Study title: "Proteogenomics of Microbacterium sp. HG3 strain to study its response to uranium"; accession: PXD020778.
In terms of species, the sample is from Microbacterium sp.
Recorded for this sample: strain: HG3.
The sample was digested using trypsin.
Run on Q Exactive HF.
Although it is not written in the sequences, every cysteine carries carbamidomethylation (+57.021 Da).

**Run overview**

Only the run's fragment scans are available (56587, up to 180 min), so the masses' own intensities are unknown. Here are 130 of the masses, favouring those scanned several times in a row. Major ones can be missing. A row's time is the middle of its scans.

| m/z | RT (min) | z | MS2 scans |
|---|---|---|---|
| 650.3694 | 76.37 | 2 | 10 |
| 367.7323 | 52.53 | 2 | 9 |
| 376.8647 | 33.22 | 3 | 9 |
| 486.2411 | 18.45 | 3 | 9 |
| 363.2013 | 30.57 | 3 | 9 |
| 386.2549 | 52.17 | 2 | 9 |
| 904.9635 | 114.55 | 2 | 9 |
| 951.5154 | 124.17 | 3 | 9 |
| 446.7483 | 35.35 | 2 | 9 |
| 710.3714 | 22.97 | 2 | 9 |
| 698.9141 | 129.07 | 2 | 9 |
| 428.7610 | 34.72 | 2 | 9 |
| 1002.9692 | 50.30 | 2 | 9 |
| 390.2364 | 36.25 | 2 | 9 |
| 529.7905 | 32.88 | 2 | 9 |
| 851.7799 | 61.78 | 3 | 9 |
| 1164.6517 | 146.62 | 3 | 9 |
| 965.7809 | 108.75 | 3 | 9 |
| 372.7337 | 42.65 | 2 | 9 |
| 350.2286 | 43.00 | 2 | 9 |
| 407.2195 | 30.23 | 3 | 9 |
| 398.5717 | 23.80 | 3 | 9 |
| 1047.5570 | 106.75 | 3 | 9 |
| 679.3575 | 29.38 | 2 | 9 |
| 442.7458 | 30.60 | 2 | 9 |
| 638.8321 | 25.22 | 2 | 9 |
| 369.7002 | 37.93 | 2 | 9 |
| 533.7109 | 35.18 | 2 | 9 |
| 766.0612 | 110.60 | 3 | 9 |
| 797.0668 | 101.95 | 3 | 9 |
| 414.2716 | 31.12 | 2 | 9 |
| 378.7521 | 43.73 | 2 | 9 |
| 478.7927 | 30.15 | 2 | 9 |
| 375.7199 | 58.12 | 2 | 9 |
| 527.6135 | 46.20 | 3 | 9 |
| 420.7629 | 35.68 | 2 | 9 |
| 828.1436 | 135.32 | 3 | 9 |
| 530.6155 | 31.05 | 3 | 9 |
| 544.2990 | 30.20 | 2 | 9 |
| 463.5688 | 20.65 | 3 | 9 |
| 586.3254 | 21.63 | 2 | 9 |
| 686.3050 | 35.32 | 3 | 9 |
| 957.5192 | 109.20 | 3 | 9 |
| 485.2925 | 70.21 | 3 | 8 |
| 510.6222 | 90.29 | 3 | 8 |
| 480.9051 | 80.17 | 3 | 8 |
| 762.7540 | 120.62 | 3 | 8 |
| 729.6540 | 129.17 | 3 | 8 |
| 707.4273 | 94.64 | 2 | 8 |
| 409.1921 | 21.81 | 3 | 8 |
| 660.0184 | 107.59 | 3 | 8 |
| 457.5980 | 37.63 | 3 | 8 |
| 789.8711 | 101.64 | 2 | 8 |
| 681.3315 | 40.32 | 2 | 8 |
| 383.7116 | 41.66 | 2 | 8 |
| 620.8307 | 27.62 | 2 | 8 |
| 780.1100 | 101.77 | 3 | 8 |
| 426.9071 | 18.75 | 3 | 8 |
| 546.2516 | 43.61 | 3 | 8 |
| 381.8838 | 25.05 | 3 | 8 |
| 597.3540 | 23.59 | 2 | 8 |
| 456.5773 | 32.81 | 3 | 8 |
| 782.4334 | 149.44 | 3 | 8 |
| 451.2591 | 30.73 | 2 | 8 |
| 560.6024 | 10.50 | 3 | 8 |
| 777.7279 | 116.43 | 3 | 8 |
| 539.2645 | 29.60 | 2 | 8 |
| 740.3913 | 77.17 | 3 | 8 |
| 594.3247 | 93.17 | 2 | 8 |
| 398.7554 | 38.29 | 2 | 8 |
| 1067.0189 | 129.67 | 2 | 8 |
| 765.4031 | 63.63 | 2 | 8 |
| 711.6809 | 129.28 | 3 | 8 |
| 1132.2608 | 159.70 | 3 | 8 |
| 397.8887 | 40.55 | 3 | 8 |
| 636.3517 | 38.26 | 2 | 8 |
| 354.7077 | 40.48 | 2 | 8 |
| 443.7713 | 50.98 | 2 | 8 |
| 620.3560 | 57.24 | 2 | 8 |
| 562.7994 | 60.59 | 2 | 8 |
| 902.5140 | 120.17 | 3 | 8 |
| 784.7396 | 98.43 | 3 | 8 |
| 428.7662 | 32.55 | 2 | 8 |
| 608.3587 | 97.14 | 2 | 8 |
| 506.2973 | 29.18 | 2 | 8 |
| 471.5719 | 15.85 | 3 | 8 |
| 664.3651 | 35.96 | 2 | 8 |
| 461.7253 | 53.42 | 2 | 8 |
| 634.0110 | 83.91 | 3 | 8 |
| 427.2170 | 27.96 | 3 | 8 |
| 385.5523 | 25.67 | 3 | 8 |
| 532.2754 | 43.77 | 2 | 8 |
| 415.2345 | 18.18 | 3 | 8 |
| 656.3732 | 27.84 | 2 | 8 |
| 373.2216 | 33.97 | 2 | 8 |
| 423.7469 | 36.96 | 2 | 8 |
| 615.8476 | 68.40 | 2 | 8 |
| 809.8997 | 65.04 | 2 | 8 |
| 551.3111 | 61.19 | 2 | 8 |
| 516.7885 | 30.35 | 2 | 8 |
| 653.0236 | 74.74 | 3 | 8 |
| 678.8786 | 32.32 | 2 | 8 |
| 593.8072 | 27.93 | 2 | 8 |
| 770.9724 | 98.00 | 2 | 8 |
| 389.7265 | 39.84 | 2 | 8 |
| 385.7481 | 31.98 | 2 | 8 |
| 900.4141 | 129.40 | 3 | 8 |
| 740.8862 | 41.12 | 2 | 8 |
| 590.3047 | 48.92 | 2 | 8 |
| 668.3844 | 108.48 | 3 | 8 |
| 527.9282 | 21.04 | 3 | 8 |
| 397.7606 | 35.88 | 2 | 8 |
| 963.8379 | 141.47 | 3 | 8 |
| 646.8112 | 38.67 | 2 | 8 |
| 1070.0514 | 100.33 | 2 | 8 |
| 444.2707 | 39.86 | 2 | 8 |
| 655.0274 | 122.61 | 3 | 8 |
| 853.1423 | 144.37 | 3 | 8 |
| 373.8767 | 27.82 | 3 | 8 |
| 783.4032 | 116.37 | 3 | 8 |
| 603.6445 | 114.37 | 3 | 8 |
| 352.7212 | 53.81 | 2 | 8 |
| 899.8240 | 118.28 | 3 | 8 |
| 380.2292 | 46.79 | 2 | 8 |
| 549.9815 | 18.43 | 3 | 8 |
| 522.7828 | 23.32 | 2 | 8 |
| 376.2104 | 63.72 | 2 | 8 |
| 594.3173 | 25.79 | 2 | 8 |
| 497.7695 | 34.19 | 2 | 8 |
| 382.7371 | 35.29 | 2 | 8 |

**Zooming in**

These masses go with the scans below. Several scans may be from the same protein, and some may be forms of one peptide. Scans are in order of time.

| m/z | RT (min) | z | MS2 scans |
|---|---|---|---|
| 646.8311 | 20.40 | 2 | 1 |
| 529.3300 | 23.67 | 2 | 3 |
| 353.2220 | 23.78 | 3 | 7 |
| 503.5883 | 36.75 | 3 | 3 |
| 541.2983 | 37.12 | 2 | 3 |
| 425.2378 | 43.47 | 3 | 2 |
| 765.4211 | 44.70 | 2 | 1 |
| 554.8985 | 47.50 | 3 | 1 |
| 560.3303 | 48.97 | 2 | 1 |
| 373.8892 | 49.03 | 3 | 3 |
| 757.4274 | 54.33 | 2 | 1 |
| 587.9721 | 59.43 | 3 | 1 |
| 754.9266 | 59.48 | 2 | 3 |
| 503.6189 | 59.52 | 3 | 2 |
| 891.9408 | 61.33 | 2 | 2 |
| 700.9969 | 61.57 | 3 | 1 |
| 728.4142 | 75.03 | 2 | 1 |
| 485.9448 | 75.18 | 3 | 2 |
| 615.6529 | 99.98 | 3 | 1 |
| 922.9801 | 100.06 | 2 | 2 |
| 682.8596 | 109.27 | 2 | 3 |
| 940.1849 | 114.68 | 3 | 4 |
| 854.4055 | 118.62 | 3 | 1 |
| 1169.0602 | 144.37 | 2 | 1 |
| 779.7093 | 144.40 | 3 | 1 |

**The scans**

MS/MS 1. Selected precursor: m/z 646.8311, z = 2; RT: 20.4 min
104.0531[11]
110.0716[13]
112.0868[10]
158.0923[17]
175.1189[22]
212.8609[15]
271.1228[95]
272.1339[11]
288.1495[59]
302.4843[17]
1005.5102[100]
Fragment assignments: 104.0531 is Imm-M | 112.0868 is Imm-R-NH3 | 158.0923 is y1-NH3 | 175.1189 is y1 | 271.1228 is b2-NH3 | 272.1339 is y3-NH3 | 288.1495 is b2 | 1005.5102 is y10
Assignment: MRPTQGVSFGGR
ID confidence: 0.60

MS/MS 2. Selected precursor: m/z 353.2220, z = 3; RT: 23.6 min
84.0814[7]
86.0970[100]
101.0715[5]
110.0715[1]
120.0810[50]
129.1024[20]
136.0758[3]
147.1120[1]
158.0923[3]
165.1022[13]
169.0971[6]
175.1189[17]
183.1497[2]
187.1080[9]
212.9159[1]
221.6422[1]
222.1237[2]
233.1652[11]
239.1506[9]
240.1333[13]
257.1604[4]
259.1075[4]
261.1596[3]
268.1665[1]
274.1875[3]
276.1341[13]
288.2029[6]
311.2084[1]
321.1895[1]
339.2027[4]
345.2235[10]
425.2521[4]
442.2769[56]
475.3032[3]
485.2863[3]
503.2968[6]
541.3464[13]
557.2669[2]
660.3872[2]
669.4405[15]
Fragment assignments: 84.0814 is Imm-K-NH3 | 86.0970 is Imm-L/I | 101.0715 is Imm-Q | 120.0810 is Imm-F | 158.0923 is y1-NH3 | 169.0971 is int(PA) | 175.1189 is y1 | 221.6422 is y4^2+ | 233.1652 is a2 | 257.1604 is y2-NH3 | 261.1596 is b2 | 268.1665 is int(VPA) | 274.1875 is y2 | 276.1341 is int(FQ) | 345.2235 is y3 | 425.2521 is y4-NH3 | 442.2769 is y4 | 503.2968 is int(FQKV) | 541.3464 is y5 | 669.4405 is y6
Assignment: IFQKVPAVR
ID confidence: 0.99

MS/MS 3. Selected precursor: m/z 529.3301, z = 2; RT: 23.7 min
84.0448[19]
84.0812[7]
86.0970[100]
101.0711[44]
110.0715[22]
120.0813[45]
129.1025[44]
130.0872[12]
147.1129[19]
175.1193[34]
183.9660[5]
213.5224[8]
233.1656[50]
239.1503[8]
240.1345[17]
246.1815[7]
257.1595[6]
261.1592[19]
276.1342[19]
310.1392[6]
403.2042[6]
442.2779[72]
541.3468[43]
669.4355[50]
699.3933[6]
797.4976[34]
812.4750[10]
The same neutral mass as scan 2, at another charge and at about the same time. Recurring here: that scan's b2, y1, y4, y5 and y6.
Fragment assignments: 84.0448 is Imm-Q-NH3 | 84.0812 is Imm-K-NH3 | 86.0970 is Imm-L/I | 101.0711 is Imm-Q | 120.0813 is Imm-F | 175.1193 is y1 | 233.1656 is a2 | 257.1595 is y2-NH3 | 261.1592 is b2 | 276.1342 is int(FQ) | 442.2779 is y4 | 541.3468 is y5 | 669.4355 is y6 | 797.4976 is y7
Assignment: IFQKVPAVR
ID confidence: 0.99

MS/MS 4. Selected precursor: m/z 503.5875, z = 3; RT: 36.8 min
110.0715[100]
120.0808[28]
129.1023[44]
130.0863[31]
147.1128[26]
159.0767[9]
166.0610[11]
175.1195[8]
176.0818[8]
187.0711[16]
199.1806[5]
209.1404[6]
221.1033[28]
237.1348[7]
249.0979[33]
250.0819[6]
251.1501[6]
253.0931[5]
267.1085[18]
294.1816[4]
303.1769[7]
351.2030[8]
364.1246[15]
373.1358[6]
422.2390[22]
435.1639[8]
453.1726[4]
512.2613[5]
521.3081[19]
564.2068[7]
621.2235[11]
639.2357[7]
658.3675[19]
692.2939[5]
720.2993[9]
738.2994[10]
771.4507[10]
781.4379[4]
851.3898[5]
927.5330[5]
Fragment assignments: 110.0715 is Imm-H | 120.0808 is Imm-F | 129.1023 is y1-H2O | 130.0863 is y1-NH3 | 147.1128 is y1 | 159.0767 is int(DA-CO) | 187.0711 is int(DA) | 209.1404 is int(HV-CO) | 237.1348 is int(HV) | 249.0979 is b2-H2O | 251.1501 is int(IH) | 253.0931 is int(HD) | 267.1085 is b2 | 294.1816 is y2 | 351.2030 is y3 | 364.1246 is b3-H2O | 373.1358 is int(DAEG) | 422.2390 is y4 | 435.1639 is b4-H2O | 453.1726 is b4 | 521.3081 is y5 | 564.2068 is b5-H2O | 621.2235 is b6-H2O | 639.2357 is b6 | 658.3675 is y6 | 720.2993 is b7-H2O | 738.2994 is b7 | 771.4507 is y7 | 851.3898 is b8 | 927.5330 is y9
Assignment: EHDAEGVIHVAGFK
ID confidence: 0.99

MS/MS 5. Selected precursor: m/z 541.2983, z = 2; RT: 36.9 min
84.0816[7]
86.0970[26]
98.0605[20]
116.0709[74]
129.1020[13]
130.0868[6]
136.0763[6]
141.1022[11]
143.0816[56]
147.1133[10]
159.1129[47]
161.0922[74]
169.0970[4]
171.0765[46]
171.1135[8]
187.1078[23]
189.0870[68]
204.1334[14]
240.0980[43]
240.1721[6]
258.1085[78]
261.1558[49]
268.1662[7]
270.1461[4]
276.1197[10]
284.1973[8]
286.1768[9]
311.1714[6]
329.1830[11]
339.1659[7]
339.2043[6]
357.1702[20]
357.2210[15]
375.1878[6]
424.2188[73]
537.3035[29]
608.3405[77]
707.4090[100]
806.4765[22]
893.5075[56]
Fragment assignments: 84.0816 is Imm-K-NH3 | 86.0970 is Imm-L/I | 129.1020 is y1-H2O | 130.0868 is y1-NH3 | 136.0763 is Imm-Y | 147.1133 is y1 | 161.0922 is a2 | 171.0765 is b2-H2O | 171.1135 is int(VA) | 187.1078 is y2-NH3 | 189.0870 is b2 | 204.1334 is y2 | 258.1085 is b3-H2O | 261.1558 is y3 | 268.1662 is int(SVV-H2O) | 276.1197 is b3 | 284.1973 is int(VAI) | 286.1768 is int(SVV) | 375.1878 is b4 | 424.2188 is y4 | 537.3035 is y5 | 608.3405 is y6 | 707.4090 is y7 | 806.4765 is y8 | 893.5075 is y9
Assignment: STSVVAIYGGK
ID confidence: 0.99

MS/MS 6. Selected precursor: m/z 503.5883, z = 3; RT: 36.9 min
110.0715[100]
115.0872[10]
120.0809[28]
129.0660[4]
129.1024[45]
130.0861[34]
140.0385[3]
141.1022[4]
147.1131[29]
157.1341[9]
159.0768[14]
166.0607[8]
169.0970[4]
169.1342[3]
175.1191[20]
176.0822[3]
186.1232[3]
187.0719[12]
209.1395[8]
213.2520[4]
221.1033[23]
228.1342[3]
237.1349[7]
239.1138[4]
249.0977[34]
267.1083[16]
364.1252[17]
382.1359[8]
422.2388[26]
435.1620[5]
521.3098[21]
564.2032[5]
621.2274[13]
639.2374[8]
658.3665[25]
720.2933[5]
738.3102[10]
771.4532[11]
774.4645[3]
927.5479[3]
Same precursor as scan 4 and at about the same time. Shared peaks include that scan's b6, b7, y1, y4, y5, y6, y7 and y9.
Fragment assignments: 110.0715 is Imm-H | 120.0809 is Imm-F | 129.0660 is int(AG) | 129.1024 is y1-H2O | 130.0861 is y1-NH3 | 147.1131 is y1 | 159.0768 is int(DA-CO) | 187.0719 is int(DA) | 209.1395 is int(HV-CO) | 228.1342 is int(VAG) | 237.1349 is int(HV) | 239.1138 is a2 | 249.0977 is b2-H2O | 267.1083 is b2 | 364.1252 is b3-H2O | 382.1359 is b3 | 422.2388 is y4 | 435.1620 is b4-H2O | 521.3098 is y5 | 564.2032 is b5-H2O | 621.2274 is b6-H2O | 639.2374 is b6 | 658.3665 is y6 | 720.2933 is b7-H2O | 738.3102 is b7 | 771.4532 is y7 | 927.5479 is y9
Assignment: EHDAEGVIHVAGFK
ID confidence: 0.99

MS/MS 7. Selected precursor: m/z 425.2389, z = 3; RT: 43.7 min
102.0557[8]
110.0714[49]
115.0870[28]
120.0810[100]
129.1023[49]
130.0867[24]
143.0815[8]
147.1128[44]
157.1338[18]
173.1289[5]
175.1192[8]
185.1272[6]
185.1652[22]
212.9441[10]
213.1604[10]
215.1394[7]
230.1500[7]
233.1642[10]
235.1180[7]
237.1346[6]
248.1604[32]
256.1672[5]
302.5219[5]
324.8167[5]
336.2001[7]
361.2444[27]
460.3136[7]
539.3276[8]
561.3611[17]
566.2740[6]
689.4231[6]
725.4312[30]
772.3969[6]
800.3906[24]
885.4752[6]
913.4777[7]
Fragment assignments: 102.0557 is Imm-E | 115.0870 is a2 | 129.1023 is y1-H2O | 130.0867 is y1-NH3 | 143.0815 is b2 | 147.1128 is y1 | 256.1672 is b3 | 361.2444 is y3 | 460.3136 is y4 | 561.3611 is y5 | 689.4231 is y7
Assignment: AALEEAGATVTLK
ID confidence: 0.98

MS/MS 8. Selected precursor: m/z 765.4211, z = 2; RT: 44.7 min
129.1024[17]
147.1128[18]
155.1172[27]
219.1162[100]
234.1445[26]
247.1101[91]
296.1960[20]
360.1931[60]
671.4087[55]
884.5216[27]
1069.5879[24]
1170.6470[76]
Fragment assignments: 129.1024 is y1-H2O | 147.1128 is y1 | 219.1162 is a2 | 234.1445 is y2 | 247.1101 is b2 | 296.1960 is b3-CH4SO | 360.1931 is b3 | 671.4087 is y6 | 884.5216 is y8 | 1069.5879 is y10 | 1170.6470 is y11
Assignment: M(ox)VLTGQVNPQLVSK
ID confidence: 0.99

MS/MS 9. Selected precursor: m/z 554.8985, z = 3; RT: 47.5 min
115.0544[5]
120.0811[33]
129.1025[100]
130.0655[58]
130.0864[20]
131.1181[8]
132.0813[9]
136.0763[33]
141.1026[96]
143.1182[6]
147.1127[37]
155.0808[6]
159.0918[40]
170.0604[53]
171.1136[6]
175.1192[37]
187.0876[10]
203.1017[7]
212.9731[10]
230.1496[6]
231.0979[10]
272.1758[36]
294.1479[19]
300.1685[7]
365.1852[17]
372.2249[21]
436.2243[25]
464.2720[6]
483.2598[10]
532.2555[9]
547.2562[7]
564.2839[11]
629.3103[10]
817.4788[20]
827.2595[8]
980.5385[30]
Fragment assignments: none
Assignment: no peptide assigned

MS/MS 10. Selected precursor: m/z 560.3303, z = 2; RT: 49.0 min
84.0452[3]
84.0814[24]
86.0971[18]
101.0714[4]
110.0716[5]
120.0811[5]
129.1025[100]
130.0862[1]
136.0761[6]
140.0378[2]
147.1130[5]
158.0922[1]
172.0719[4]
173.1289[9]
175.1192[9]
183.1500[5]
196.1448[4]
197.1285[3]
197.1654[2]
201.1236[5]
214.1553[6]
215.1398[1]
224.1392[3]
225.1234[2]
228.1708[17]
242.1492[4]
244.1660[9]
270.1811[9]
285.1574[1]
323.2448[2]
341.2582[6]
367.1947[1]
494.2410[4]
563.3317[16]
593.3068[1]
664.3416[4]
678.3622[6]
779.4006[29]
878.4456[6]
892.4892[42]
Fragment assignments: 84.0814 is Imm-K-NH3 | 86.0971 is Imm-L/I | 120.0811 is Imm-F | 158.0922 is y1-NH3 | 175.1192 is y1 | 228.1708 is b2 | 242.1492 is int(GIA) | 323.2448 is b3-H2O | 341.2582 is b3 | 563.3317 is y5 | 678.3622 is y6 | 779.4006 is y7 | 892.4892 is y8
Assignment: VKITDFGIAR
ID confidence: 0.99

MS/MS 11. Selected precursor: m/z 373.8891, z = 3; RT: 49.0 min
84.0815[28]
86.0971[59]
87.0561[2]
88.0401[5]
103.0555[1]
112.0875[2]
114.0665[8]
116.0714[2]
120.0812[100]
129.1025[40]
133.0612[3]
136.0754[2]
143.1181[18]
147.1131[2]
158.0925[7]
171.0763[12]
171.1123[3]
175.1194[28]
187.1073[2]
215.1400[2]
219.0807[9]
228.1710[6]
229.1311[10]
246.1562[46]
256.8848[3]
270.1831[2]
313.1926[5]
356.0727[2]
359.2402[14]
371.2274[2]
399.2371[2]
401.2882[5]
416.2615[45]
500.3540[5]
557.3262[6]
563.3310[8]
Same neutral mass as scan 10, at another charge and at about the same time. Recurring here: scan 10's b2, y1 and y5.
Fragment assignments: 84.0815 is Imm-K-NH3 | 86.0971 is Imm-L/I | 88.0401 is Imm-D | 112.0875 is Imm-R-NH3 | 120.0812 is Imm-F | 143.1181 is int(GI-CO) | 158.0925 is y1-NH3 | 171.1123 is int(GI) | 175.1194 is y1 | 215.1400 is int(IT) | 228.1710 is b2 | 229.1311 is y2-NH3 | 246.1562 is y2 | 359.2402 is y3 | 399.2371 is y4-NH3 | 416.2615 is y4 | 557.3262 is b5 | 563.3310 is y5
Assignment: VKITDFGIAR
ID confidence: 0.98

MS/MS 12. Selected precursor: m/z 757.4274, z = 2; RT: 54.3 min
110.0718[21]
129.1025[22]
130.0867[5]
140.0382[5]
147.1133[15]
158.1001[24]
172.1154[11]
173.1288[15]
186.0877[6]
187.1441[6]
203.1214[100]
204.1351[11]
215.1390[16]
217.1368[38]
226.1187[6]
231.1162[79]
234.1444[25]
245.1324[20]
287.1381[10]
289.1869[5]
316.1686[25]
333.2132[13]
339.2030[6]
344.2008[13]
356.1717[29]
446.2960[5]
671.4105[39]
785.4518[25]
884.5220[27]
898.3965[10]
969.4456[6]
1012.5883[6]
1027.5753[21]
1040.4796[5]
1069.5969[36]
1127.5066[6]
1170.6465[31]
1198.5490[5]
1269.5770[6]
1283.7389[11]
Against scan 8, this peptide measures about 15.99 Da lighter. Shared peaks include scan 8's y1, y2, y6, y8, y10 and y11. Moved by the same mass: that scan's b2 to 231.1162, b3 to 344.2008.
Fragment assignments: 129.1025 is y1-H2O | 130.0867 is y1-NH3 | 147.1133 is y1 | 186.0877 is int(GQ) | 187.1441 is int(LT-CO) | 203.1214 is a2 | 215.1390 is int(LT) | 226.1187 is int(PQ) | 231.1162 is b2 | 234.1444 is y2 | 333.2132 is y3 | 339.2030 is int(PQL) | 344.2008 is b3 | 446.2960 is y4 | 671.4105 is y6 | 785.4518 is y7 | 884.5220 is y8 | 1012.5883 is y9 | 1069.5969 is y10 | 1170.6465 is y11 | 1283.7389 is y12
Assignment: MVLTGQVNPQLVSK
ID confidence: 0.99

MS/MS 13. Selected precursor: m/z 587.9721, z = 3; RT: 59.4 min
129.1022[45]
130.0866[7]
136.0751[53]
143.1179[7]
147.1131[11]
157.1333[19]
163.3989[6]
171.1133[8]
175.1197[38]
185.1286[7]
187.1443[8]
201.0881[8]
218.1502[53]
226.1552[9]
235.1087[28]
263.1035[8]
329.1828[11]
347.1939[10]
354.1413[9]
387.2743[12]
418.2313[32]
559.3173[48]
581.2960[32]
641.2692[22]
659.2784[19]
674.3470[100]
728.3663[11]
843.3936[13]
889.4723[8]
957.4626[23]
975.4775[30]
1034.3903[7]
Fragment assignments: 175.1197 is y1 | 226.1552 is b2 | 387.2743 is y3 | 559.3173 is y5 | 674.3470 is y6 | 957.4626 is b9-H2O | 975.4775 is b9
Assignment: KPTVEFGDTIDGDLVR
ID confidence: 0.90
Likely co-fragmented peptide: TDHFGTMEDFYAEAK, 3+, precursor 587.92. Ions: 147.1131 is y1 | 218.1502 is y2 | 347.1939 is y3 | 354.1413 is b3 | 418.2313 is y4 | 581.2960 is y5 | 659.2784 is b6 | 728.3663 is y6 | 843.3936 is y7 | 1034.3903 is b9

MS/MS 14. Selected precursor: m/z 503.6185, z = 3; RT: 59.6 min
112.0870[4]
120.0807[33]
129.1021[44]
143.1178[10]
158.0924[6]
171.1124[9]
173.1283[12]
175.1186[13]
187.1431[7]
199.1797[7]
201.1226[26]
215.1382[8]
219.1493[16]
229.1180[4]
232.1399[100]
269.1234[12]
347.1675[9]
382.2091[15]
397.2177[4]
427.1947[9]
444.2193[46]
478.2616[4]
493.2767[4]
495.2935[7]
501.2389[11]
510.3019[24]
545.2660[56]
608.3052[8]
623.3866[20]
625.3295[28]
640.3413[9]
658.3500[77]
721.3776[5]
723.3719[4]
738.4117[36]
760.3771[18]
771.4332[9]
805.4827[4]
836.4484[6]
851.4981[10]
Fragment assignments: 112.0870 is Imm-R-NH3 | 158.0924 is y1-NH3 | 175.1186 is y1 | 187.1431 is int(IT-CO) | 201.1226 is a2 | 215.1382 is int(IT) | 229.1180 is b2 | 232.1399 is y2 | 269.1234 is int(PGN) | 347.1675 is y3 | 382.2091 is int(PGNL) | 397.2177 is int(KPGN) | 427.1947 is y4-NH3 | 444.2193 is y4 | 493.2767 is b5-H2O | 495.2935 is int(PGNLL) | 545.2660 is y5 | 608.3052 is b6-NH3 | 625.3295 is b6 | 640.3413 is y6-H2O | 658.3500 is y6 | 738.4117 is b7 | 771.4332 is y7 | 851.4981 is b8
Assignment: DIKPGNLLITPDGR
ID confidence: 0.99

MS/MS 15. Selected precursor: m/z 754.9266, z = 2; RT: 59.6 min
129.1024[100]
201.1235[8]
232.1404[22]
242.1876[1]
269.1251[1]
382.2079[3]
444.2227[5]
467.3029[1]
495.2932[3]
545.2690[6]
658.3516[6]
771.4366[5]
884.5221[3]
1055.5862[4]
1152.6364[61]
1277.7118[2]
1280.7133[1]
Same neutral mass as scan 14, in a different charge state and at about the same time. Shared peaks include scan 14's y2, y4, y5, y6 and y7.
Fragment assignments: 201.1235 is a2 | 232.1404 is y2 | 242.1876 is int(IK) | 269.1251 is int(PGN) | 382.2079 is int(PGNL) | 444.2227 is y4 | 495.2932 is int(PGNLL) | 545.2690 is y5 | 658.3516 is y6 | 771.4366 is y7 | 884.5221 is y8 | 1055.5862 is y10 | 1152.6364 is y11 | 1277.7118 is b12
Assignment: DIKPGNLLITPDGR
ID confidence: 0.99

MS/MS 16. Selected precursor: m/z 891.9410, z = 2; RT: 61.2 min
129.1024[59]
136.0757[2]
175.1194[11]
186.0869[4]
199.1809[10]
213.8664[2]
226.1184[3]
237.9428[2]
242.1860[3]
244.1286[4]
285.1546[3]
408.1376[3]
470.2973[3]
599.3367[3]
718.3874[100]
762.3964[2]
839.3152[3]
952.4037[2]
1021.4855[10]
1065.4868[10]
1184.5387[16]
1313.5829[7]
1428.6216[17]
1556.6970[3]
Fragment assignments: 136.0757 is Imm-Y | 175.1194 is y1 | 199.1809 is a2 | 242.1860 is int(LK) | 244.1286 is int(KD) | 408.1376 is int(DEY) | 470.2973 is b4 | 599.3367 is b5 | 718.3874 is y6 | 762.3964 is b6 | 1021.4855 is y9 | 1065.4868 is b9 | 1184.5387 is y10 | 1313.5829 is y11 | 1428.6216 is y12 | 1556.6970 is y13
Assignment: ILKDEYMGDPGFLER
ID confidence: 0.99

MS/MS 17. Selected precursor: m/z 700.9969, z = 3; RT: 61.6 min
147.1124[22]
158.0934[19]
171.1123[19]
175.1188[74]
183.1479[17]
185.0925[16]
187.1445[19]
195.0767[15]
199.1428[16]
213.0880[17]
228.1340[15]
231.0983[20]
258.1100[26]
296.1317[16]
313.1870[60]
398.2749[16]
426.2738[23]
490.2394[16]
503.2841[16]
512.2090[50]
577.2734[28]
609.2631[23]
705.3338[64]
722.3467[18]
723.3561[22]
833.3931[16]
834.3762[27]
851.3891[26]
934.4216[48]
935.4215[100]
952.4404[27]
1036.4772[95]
Fragment assignments: 158.0934 is y1-NH3 | 175.1188 is y1 | 185.0925 is int(DP-CO) | 213.0880 is int(DP) | 231.0983 is int(ET) | 258.1100 is int(EQ) | 296.1317 is b3 | 490.2394 is y3 | 512.2090 is b5 | 577.2734 is y4 | 609.2631 is b6 | 705.3338 is y5 | 722.3467 is b7 | 834.3762 is y6 | 851.3891 is b8 | 934.4216 is b9-H2O | 935.4215 is y7 | 952.4404 is b9 | 1036.4772 is y8
Assignment: SAHTDPIETLTTEQSWER
ID confidence: 0.99

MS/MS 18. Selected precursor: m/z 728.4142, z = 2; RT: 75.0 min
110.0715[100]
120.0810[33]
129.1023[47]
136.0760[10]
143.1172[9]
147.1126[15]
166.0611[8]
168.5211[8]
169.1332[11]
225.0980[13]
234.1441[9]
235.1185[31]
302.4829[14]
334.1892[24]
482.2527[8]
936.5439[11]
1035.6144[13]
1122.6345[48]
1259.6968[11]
Fragment assignments: 110.0715 is Imm-H | 120.0810 is Imm-F | 129.1023 is y1-H2O | 147.1126 is y1 | 169.1332 is a2 | 225.0980 is int(HS) | 234.1441 is y2 | 235.1185 is int(PH) | 334.1892 is b3 | 482.2527 is y4 | 936.5439 is y8 | 1035.6144 is y9 | 1122.6345 is y10 | 1259.6968 is y11
Assignment: VPHSVLVELFTSK
ID confidence: 0.99

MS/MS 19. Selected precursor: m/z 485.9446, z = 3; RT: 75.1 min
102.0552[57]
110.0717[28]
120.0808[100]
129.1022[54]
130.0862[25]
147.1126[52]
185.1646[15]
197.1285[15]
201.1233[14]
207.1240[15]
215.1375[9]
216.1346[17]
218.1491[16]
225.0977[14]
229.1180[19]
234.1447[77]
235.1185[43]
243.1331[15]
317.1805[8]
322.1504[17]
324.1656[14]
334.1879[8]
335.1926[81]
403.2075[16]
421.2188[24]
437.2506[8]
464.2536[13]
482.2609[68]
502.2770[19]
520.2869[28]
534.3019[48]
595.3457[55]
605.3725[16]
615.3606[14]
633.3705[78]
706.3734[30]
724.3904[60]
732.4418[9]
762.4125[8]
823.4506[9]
The same neutral mass as scan 18, in a different charge state and at about the same time. Shared peaks include scan 18's b3, y1, y2 and y4.
Fragment assignments: 102.0552 is Imm-E | 110.0717 is Imm-H | 120.0808 is Imm-F | 129.1022 is y1-H2O | 130.0862 is y1-NH3 | 147.1126 is y1 | 197.1285 is b2 | 201.1233 is int(VE-CO) | 207.1240 is int(PH-CO) | 215.1375 is int(EL-CO) | 216.1346 is y2-H2O | 225.0977 is int(HS) | 229.1180 is int(VE) | 234.1447 is y2 | 235.1185 is int(PH) | 243.1331 is int(EL) | 317.1805 is y3-H2O | 322.1504 is int(PHS) | 324.1656 is int(HSV) | 334.1879 is b3 | 335.1926 is y3 | 403.2075 is b4-H2O | 421.2188 is b4 | 437.2506 is int(HSVL) | 464.2536 is y4-H2O | 482.2609 is y4 | 502.2770 is b5-H2O | 520.2869 is b5 | 534.3019 is int(PHSVL) | 595.3457 is y5 | 605.3725 is a6 | 615.3606 is b6-H2O | 633.3705 is b6 | 706.3734 is y6-H2O | 724.3904 is y6 | 732.4418 is b7 | 823.4506 is y7
Assignment: VPHSVLVELFTSK
ID confidence: 0.99

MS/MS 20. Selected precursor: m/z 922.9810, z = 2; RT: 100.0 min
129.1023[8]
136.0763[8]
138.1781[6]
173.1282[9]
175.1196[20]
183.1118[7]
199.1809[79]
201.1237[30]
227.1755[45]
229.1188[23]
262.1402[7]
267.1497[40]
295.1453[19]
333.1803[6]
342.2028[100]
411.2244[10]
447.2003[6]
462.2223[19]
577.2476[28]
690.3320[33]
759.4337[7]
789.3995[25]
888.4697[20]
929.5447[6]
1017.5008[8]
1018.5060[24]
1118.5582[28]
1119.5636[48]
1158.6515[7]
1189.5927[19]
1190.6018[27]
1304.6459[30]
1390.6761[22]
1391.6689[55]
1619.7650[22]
Fragment assignments: 129.1023 is y1-H2O | 173.1282 is int(LS-CO) | 183.1118 is int(LS-H2O) | 199.1809 is a2 | 201.1237 is int(LS) | 227.1755 is b2 | 229.1188 is int(LD) | 262.1402 is y2 | 333.1803 is y3 | 342.2028 is b3 | 462.2223 is y4 | 577.2476 is y5 | 690.3320 is y6 | 789.3995 is y7 | 888.4697 is y8 | 1118.5582 is y10 | 1189.5927 is y11 | 1190.6018 is y11 13C | 1390.6761 is y13
Assignment: LLDLSNATEVVLDEADK
ID confidence: 0.99

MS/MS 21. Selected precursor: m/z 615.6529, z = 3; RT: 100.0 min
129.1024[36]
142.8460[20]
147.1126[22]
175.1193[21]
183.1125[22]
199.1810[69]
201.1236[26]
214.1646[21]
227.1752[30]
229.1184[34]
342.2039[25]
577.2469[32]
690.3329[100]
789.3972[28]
Same neutral mass as scan 20, in a different charge state and at about the same time. Recurring here: scan 20's b2, b3, y5, y6 and y7.
Fragment assignments: 129.1024 is y1-H2O | 147.1126 is y1 | 183.1125 is int(LS-H2O) | 199.1810 is a2 | 201.1236 is int(LS) | 227.1752 is b2 | 229.1184 is int(LD) | 342.2039 is b3 | 577.2469 is y5 | 690.3329 is y6 | 789.3972 is y7
Assignment: LLDLSNATEVVLDEADK
ID confidence: 0.90

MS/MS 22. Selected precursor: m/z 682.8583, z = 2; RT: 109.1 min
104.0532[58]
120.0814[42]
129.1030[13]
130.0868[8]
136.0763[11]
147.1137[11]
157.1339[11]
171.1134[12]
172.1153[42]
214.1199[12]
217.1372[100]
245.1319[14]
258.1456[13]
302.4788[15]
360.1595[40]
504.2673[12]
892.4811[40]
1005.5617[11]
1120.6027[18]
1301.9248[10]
Fragment assignments: 104.0532 is Imm-M | 120.0814 is Imm-F | 129.1030 is y1-H2O | 130.0868 is y1-NH3 | 147.1137 is y1 | 171.1134 is int(LG) | 217.1372 is a2 | 245.1319 is b2 | 258.1456 is y2-H2O | 360.1595 is b3 | 504.2673 is y4 | 892.4811 is y8 | 1005.5617 is y9 | 1120.6027 is y10
Assignment: MLDLGFLADIEK
ID confidence: 0.90

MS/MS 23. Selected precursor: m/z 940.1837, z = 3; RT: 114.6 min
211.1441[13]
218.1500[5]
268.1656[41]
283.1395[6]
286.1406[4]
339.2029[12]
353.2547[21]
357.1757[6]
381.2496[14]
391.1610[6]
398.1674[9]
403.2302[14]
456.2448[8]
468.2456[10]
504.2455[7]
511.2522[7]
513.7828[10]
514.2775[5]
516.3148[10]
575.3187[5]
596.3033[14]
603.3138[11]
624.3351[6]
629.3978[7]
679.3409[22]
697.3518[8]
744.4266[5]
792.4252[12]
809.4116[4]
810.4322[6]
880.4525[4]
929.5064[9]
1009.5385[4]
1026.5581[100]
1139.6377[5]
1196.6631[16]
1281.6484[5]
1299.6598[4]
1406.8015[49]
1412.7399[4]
Fragment assignments: 211.1441 is int(PI) | 218.1500 is y2 | 268.1656 is int(PLG) | 283.1395 is int(PGQ) | 286.1406 is int(VDA) | 339.2029 is int(PIQ) | 357.1757 is int(QDI) | 381.2496 is int(IPLG) | 398.1674 is int(PGQD) | 403.2302 is y4 | 456.2448 is b5 | 468.2456 is int(PIQE) | 511.2522 is int(PGQDI) | 513.7828 is y10^2+ | 516.3148 is y5 | 575.3187 is a6 | 596.3033 is int(PIQEQ) | 603.3138 is b6 | 624.3351 is int(PGQDII) | 629.3978 is y6 | 697.3518 is int(PIQEQT) | 744.4266 is y7 | 929.5064 is y9 | 1009.5385 is y10-NH3 | 1026.5581 is y10 | 1139.6377 is y11 | 1196.6631 is y12 | 1281.6484 is b12-H2O | 1299.6598 is b12 | 1406.8015 is y14 | 1412.7399 is b13
Assignment: GIVDAFPIQEQTIPLGLPGQDIIGQAK
ID confidence: 0.99

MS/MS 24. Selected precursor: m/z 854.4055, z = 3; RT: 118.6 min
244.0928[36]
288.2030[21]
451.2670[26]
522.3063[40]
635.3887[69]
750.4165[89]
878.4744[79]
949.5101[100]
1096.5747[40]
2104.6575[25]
Fragment assignments: 244.0928 is int(QD) | 288.2030 is y2 | 451.2670 is y3 | 522.3063 is y4 | 635.3887 is y5 | 750.4165 is y6 | 878.4744 is y7 | 949.5101 is y8 | 1096.5747 is y9
Assignment: YGGNAMVSEELQDAFAQDIAYLR
ID confidence: 0.90

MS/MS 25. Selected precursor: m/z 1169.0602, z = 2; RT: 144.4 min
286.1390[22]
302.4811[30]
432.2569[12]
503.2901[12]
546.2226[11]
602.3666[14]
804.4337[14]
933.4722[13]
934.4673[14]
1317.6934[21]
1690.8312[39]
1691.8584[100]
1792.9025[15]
Fragment assignments: 286.1390 is b3 | 432.2569 is y4 | 503.2901 is y5 | 546.2226 is b5 | 602.3666 is y6 | 804.4337 is y8 | 933.4722 is y9 | 934.4673 is y9 13C | 1317.6934 is y13 | 1690.8312 is y16
Assignment: DIGMETPFEGDLVEAMVASIGR
ID confidence: 0.90

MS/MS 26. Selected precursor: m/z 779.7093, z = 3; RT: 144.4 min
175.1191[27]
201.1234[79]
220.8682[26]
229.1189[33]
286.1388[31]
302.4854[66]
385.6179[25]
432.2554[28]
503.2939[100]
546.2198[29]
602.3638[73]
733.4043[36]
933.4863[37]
The same neutral mass as scan 25, in a different charge state and at about the same time. Recurring here: that scan's b3, b5, y4, y5, y6 and y9.
Fragment assignments: 175.1191 is y1 | 201.1234 is a2 | 229.1189 is b2 | 286.1388 is b3 | 432.2554 is y4 | 503.2939 is y5 | 546.2198 is b5 | 602.3638 is y6 | 733.4043 is y7 | 933.4863 is y9
Assignment: DIGMETPFEGDLVEAMVASIGR
ID confidence: 0.90

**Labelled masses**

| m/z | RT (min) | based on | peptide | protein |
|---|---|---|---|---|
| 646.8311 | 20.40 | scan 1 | MRPTQGVSFGGR (uncertain) | non-specific serine/threonine protein kinase (A0A4Y4B424), if the peptide is right |
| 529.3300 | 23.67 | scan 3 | IFQKVPAVR | RNA helicase (A0AAD3X5I7) |
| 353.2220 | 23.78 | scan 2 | IFQKVPAVR | RNA helicase (A0AAD3X5I7) |
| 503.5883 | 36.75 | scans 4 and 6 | EHDAEGVIHVAGFK | - |
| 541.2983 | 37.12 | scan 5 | STSVVAIYGGK | RNA helicase (A0AAD3X5I7) |
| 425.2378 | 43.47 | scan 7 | AALEEAGATVTLK | rplL |
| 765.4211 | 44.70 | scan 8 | M(ox)VLTGQVNPQLVSK | argB |
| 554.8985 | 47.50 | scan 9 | unknown | - |
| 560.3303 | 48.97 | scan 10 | VKITDFGIAR | non-specific serine/threonine protein kinase (A0A4Y4B424) |
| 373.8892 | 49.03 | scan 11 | VKITDFGIAR | non-specific serine/threonine protein kinase (A0A4Y4B424) |
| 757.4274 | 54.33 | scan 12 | MVLTGQVNPQLVSK | argB |
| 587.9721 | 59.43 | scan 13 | KPTVEFGDTIDGDLVR | CCA tRNA nucleotidyltransferase (A0AAD3WZQ4) |
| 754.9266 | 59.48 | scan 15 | DIKPGNLLITPDGR | non-specific serine/threonine protein kinase (A0A4Y4B424) |
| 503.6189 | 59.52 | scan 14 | DIKPGNLLITPDGR | non-specific serine/threonine protein kinase (A0A4Y4B424) |
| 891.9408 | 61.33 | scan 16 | ILKDEYMGDPGFLER | non-specific serine/threonine protein kinase (A0A4Y4B424) |
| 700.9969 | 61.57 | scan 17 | SAHTDPIETLTTEQSWER | - |
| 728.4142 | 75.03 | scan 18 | VPHSVLVELFTSK | argB |
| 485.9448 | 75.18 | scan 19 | VPHSVLVELFTSK | argB |
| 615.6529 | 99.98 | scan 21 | LLDLSNATEVVLDEADK | RNA helicase (A0AAD3X5I7) |
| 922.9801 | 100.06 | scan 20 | LLDLSNATEVVLDEADK | RNA helicase (A0AAD3X5I7) |
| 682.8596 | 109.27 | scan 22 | MLDLGFLADIEK | RNA helicase (A0AAD3X5I7) |
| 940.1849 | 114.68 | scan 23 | GIVDAFPIQEQTIPLGLPGQDIIGQAK | RNA helicase (A0AAD3X5I7) |
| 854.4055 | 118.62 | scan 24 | YGGNAMVSEELQDAFAQDIAYLR | argB |
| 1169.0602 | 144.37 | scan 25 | DIGMETPFEGDLVEAMVASIGR | - |
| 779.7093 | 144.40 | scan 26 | DIGMETPFEGDLVEAMVASIGR | - |

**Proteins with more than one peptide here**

- Scans 2, 3, 5, 20, 21, 22 and 23: 5 peptides of RNA helicase (F6W70_05590, A0AAD3X5I7, Microbacterium maritypicum). These scans cover residues 21-47, 99-109 and 140-177 of its 506 residues.
- Scans 8, 12, 18, 19 and 24: 3 peptides of Acetylglutamate kinase (argB, A0ACD4B9X3, Microbacterium maritypicum). These scans cover residues 38-60, 106-119 and 278-290 of its 305 residues.
- Scans 10, 11, 14, 15 and 16: 3 peptides of non-specific serine/threonine protein kinase (MLI01_01250, A0A4Y4B424, Microbacterium maritypicum). These scans cover residues 43-57 and 136-159 of its 578 residues. Scan 1 may belong here too.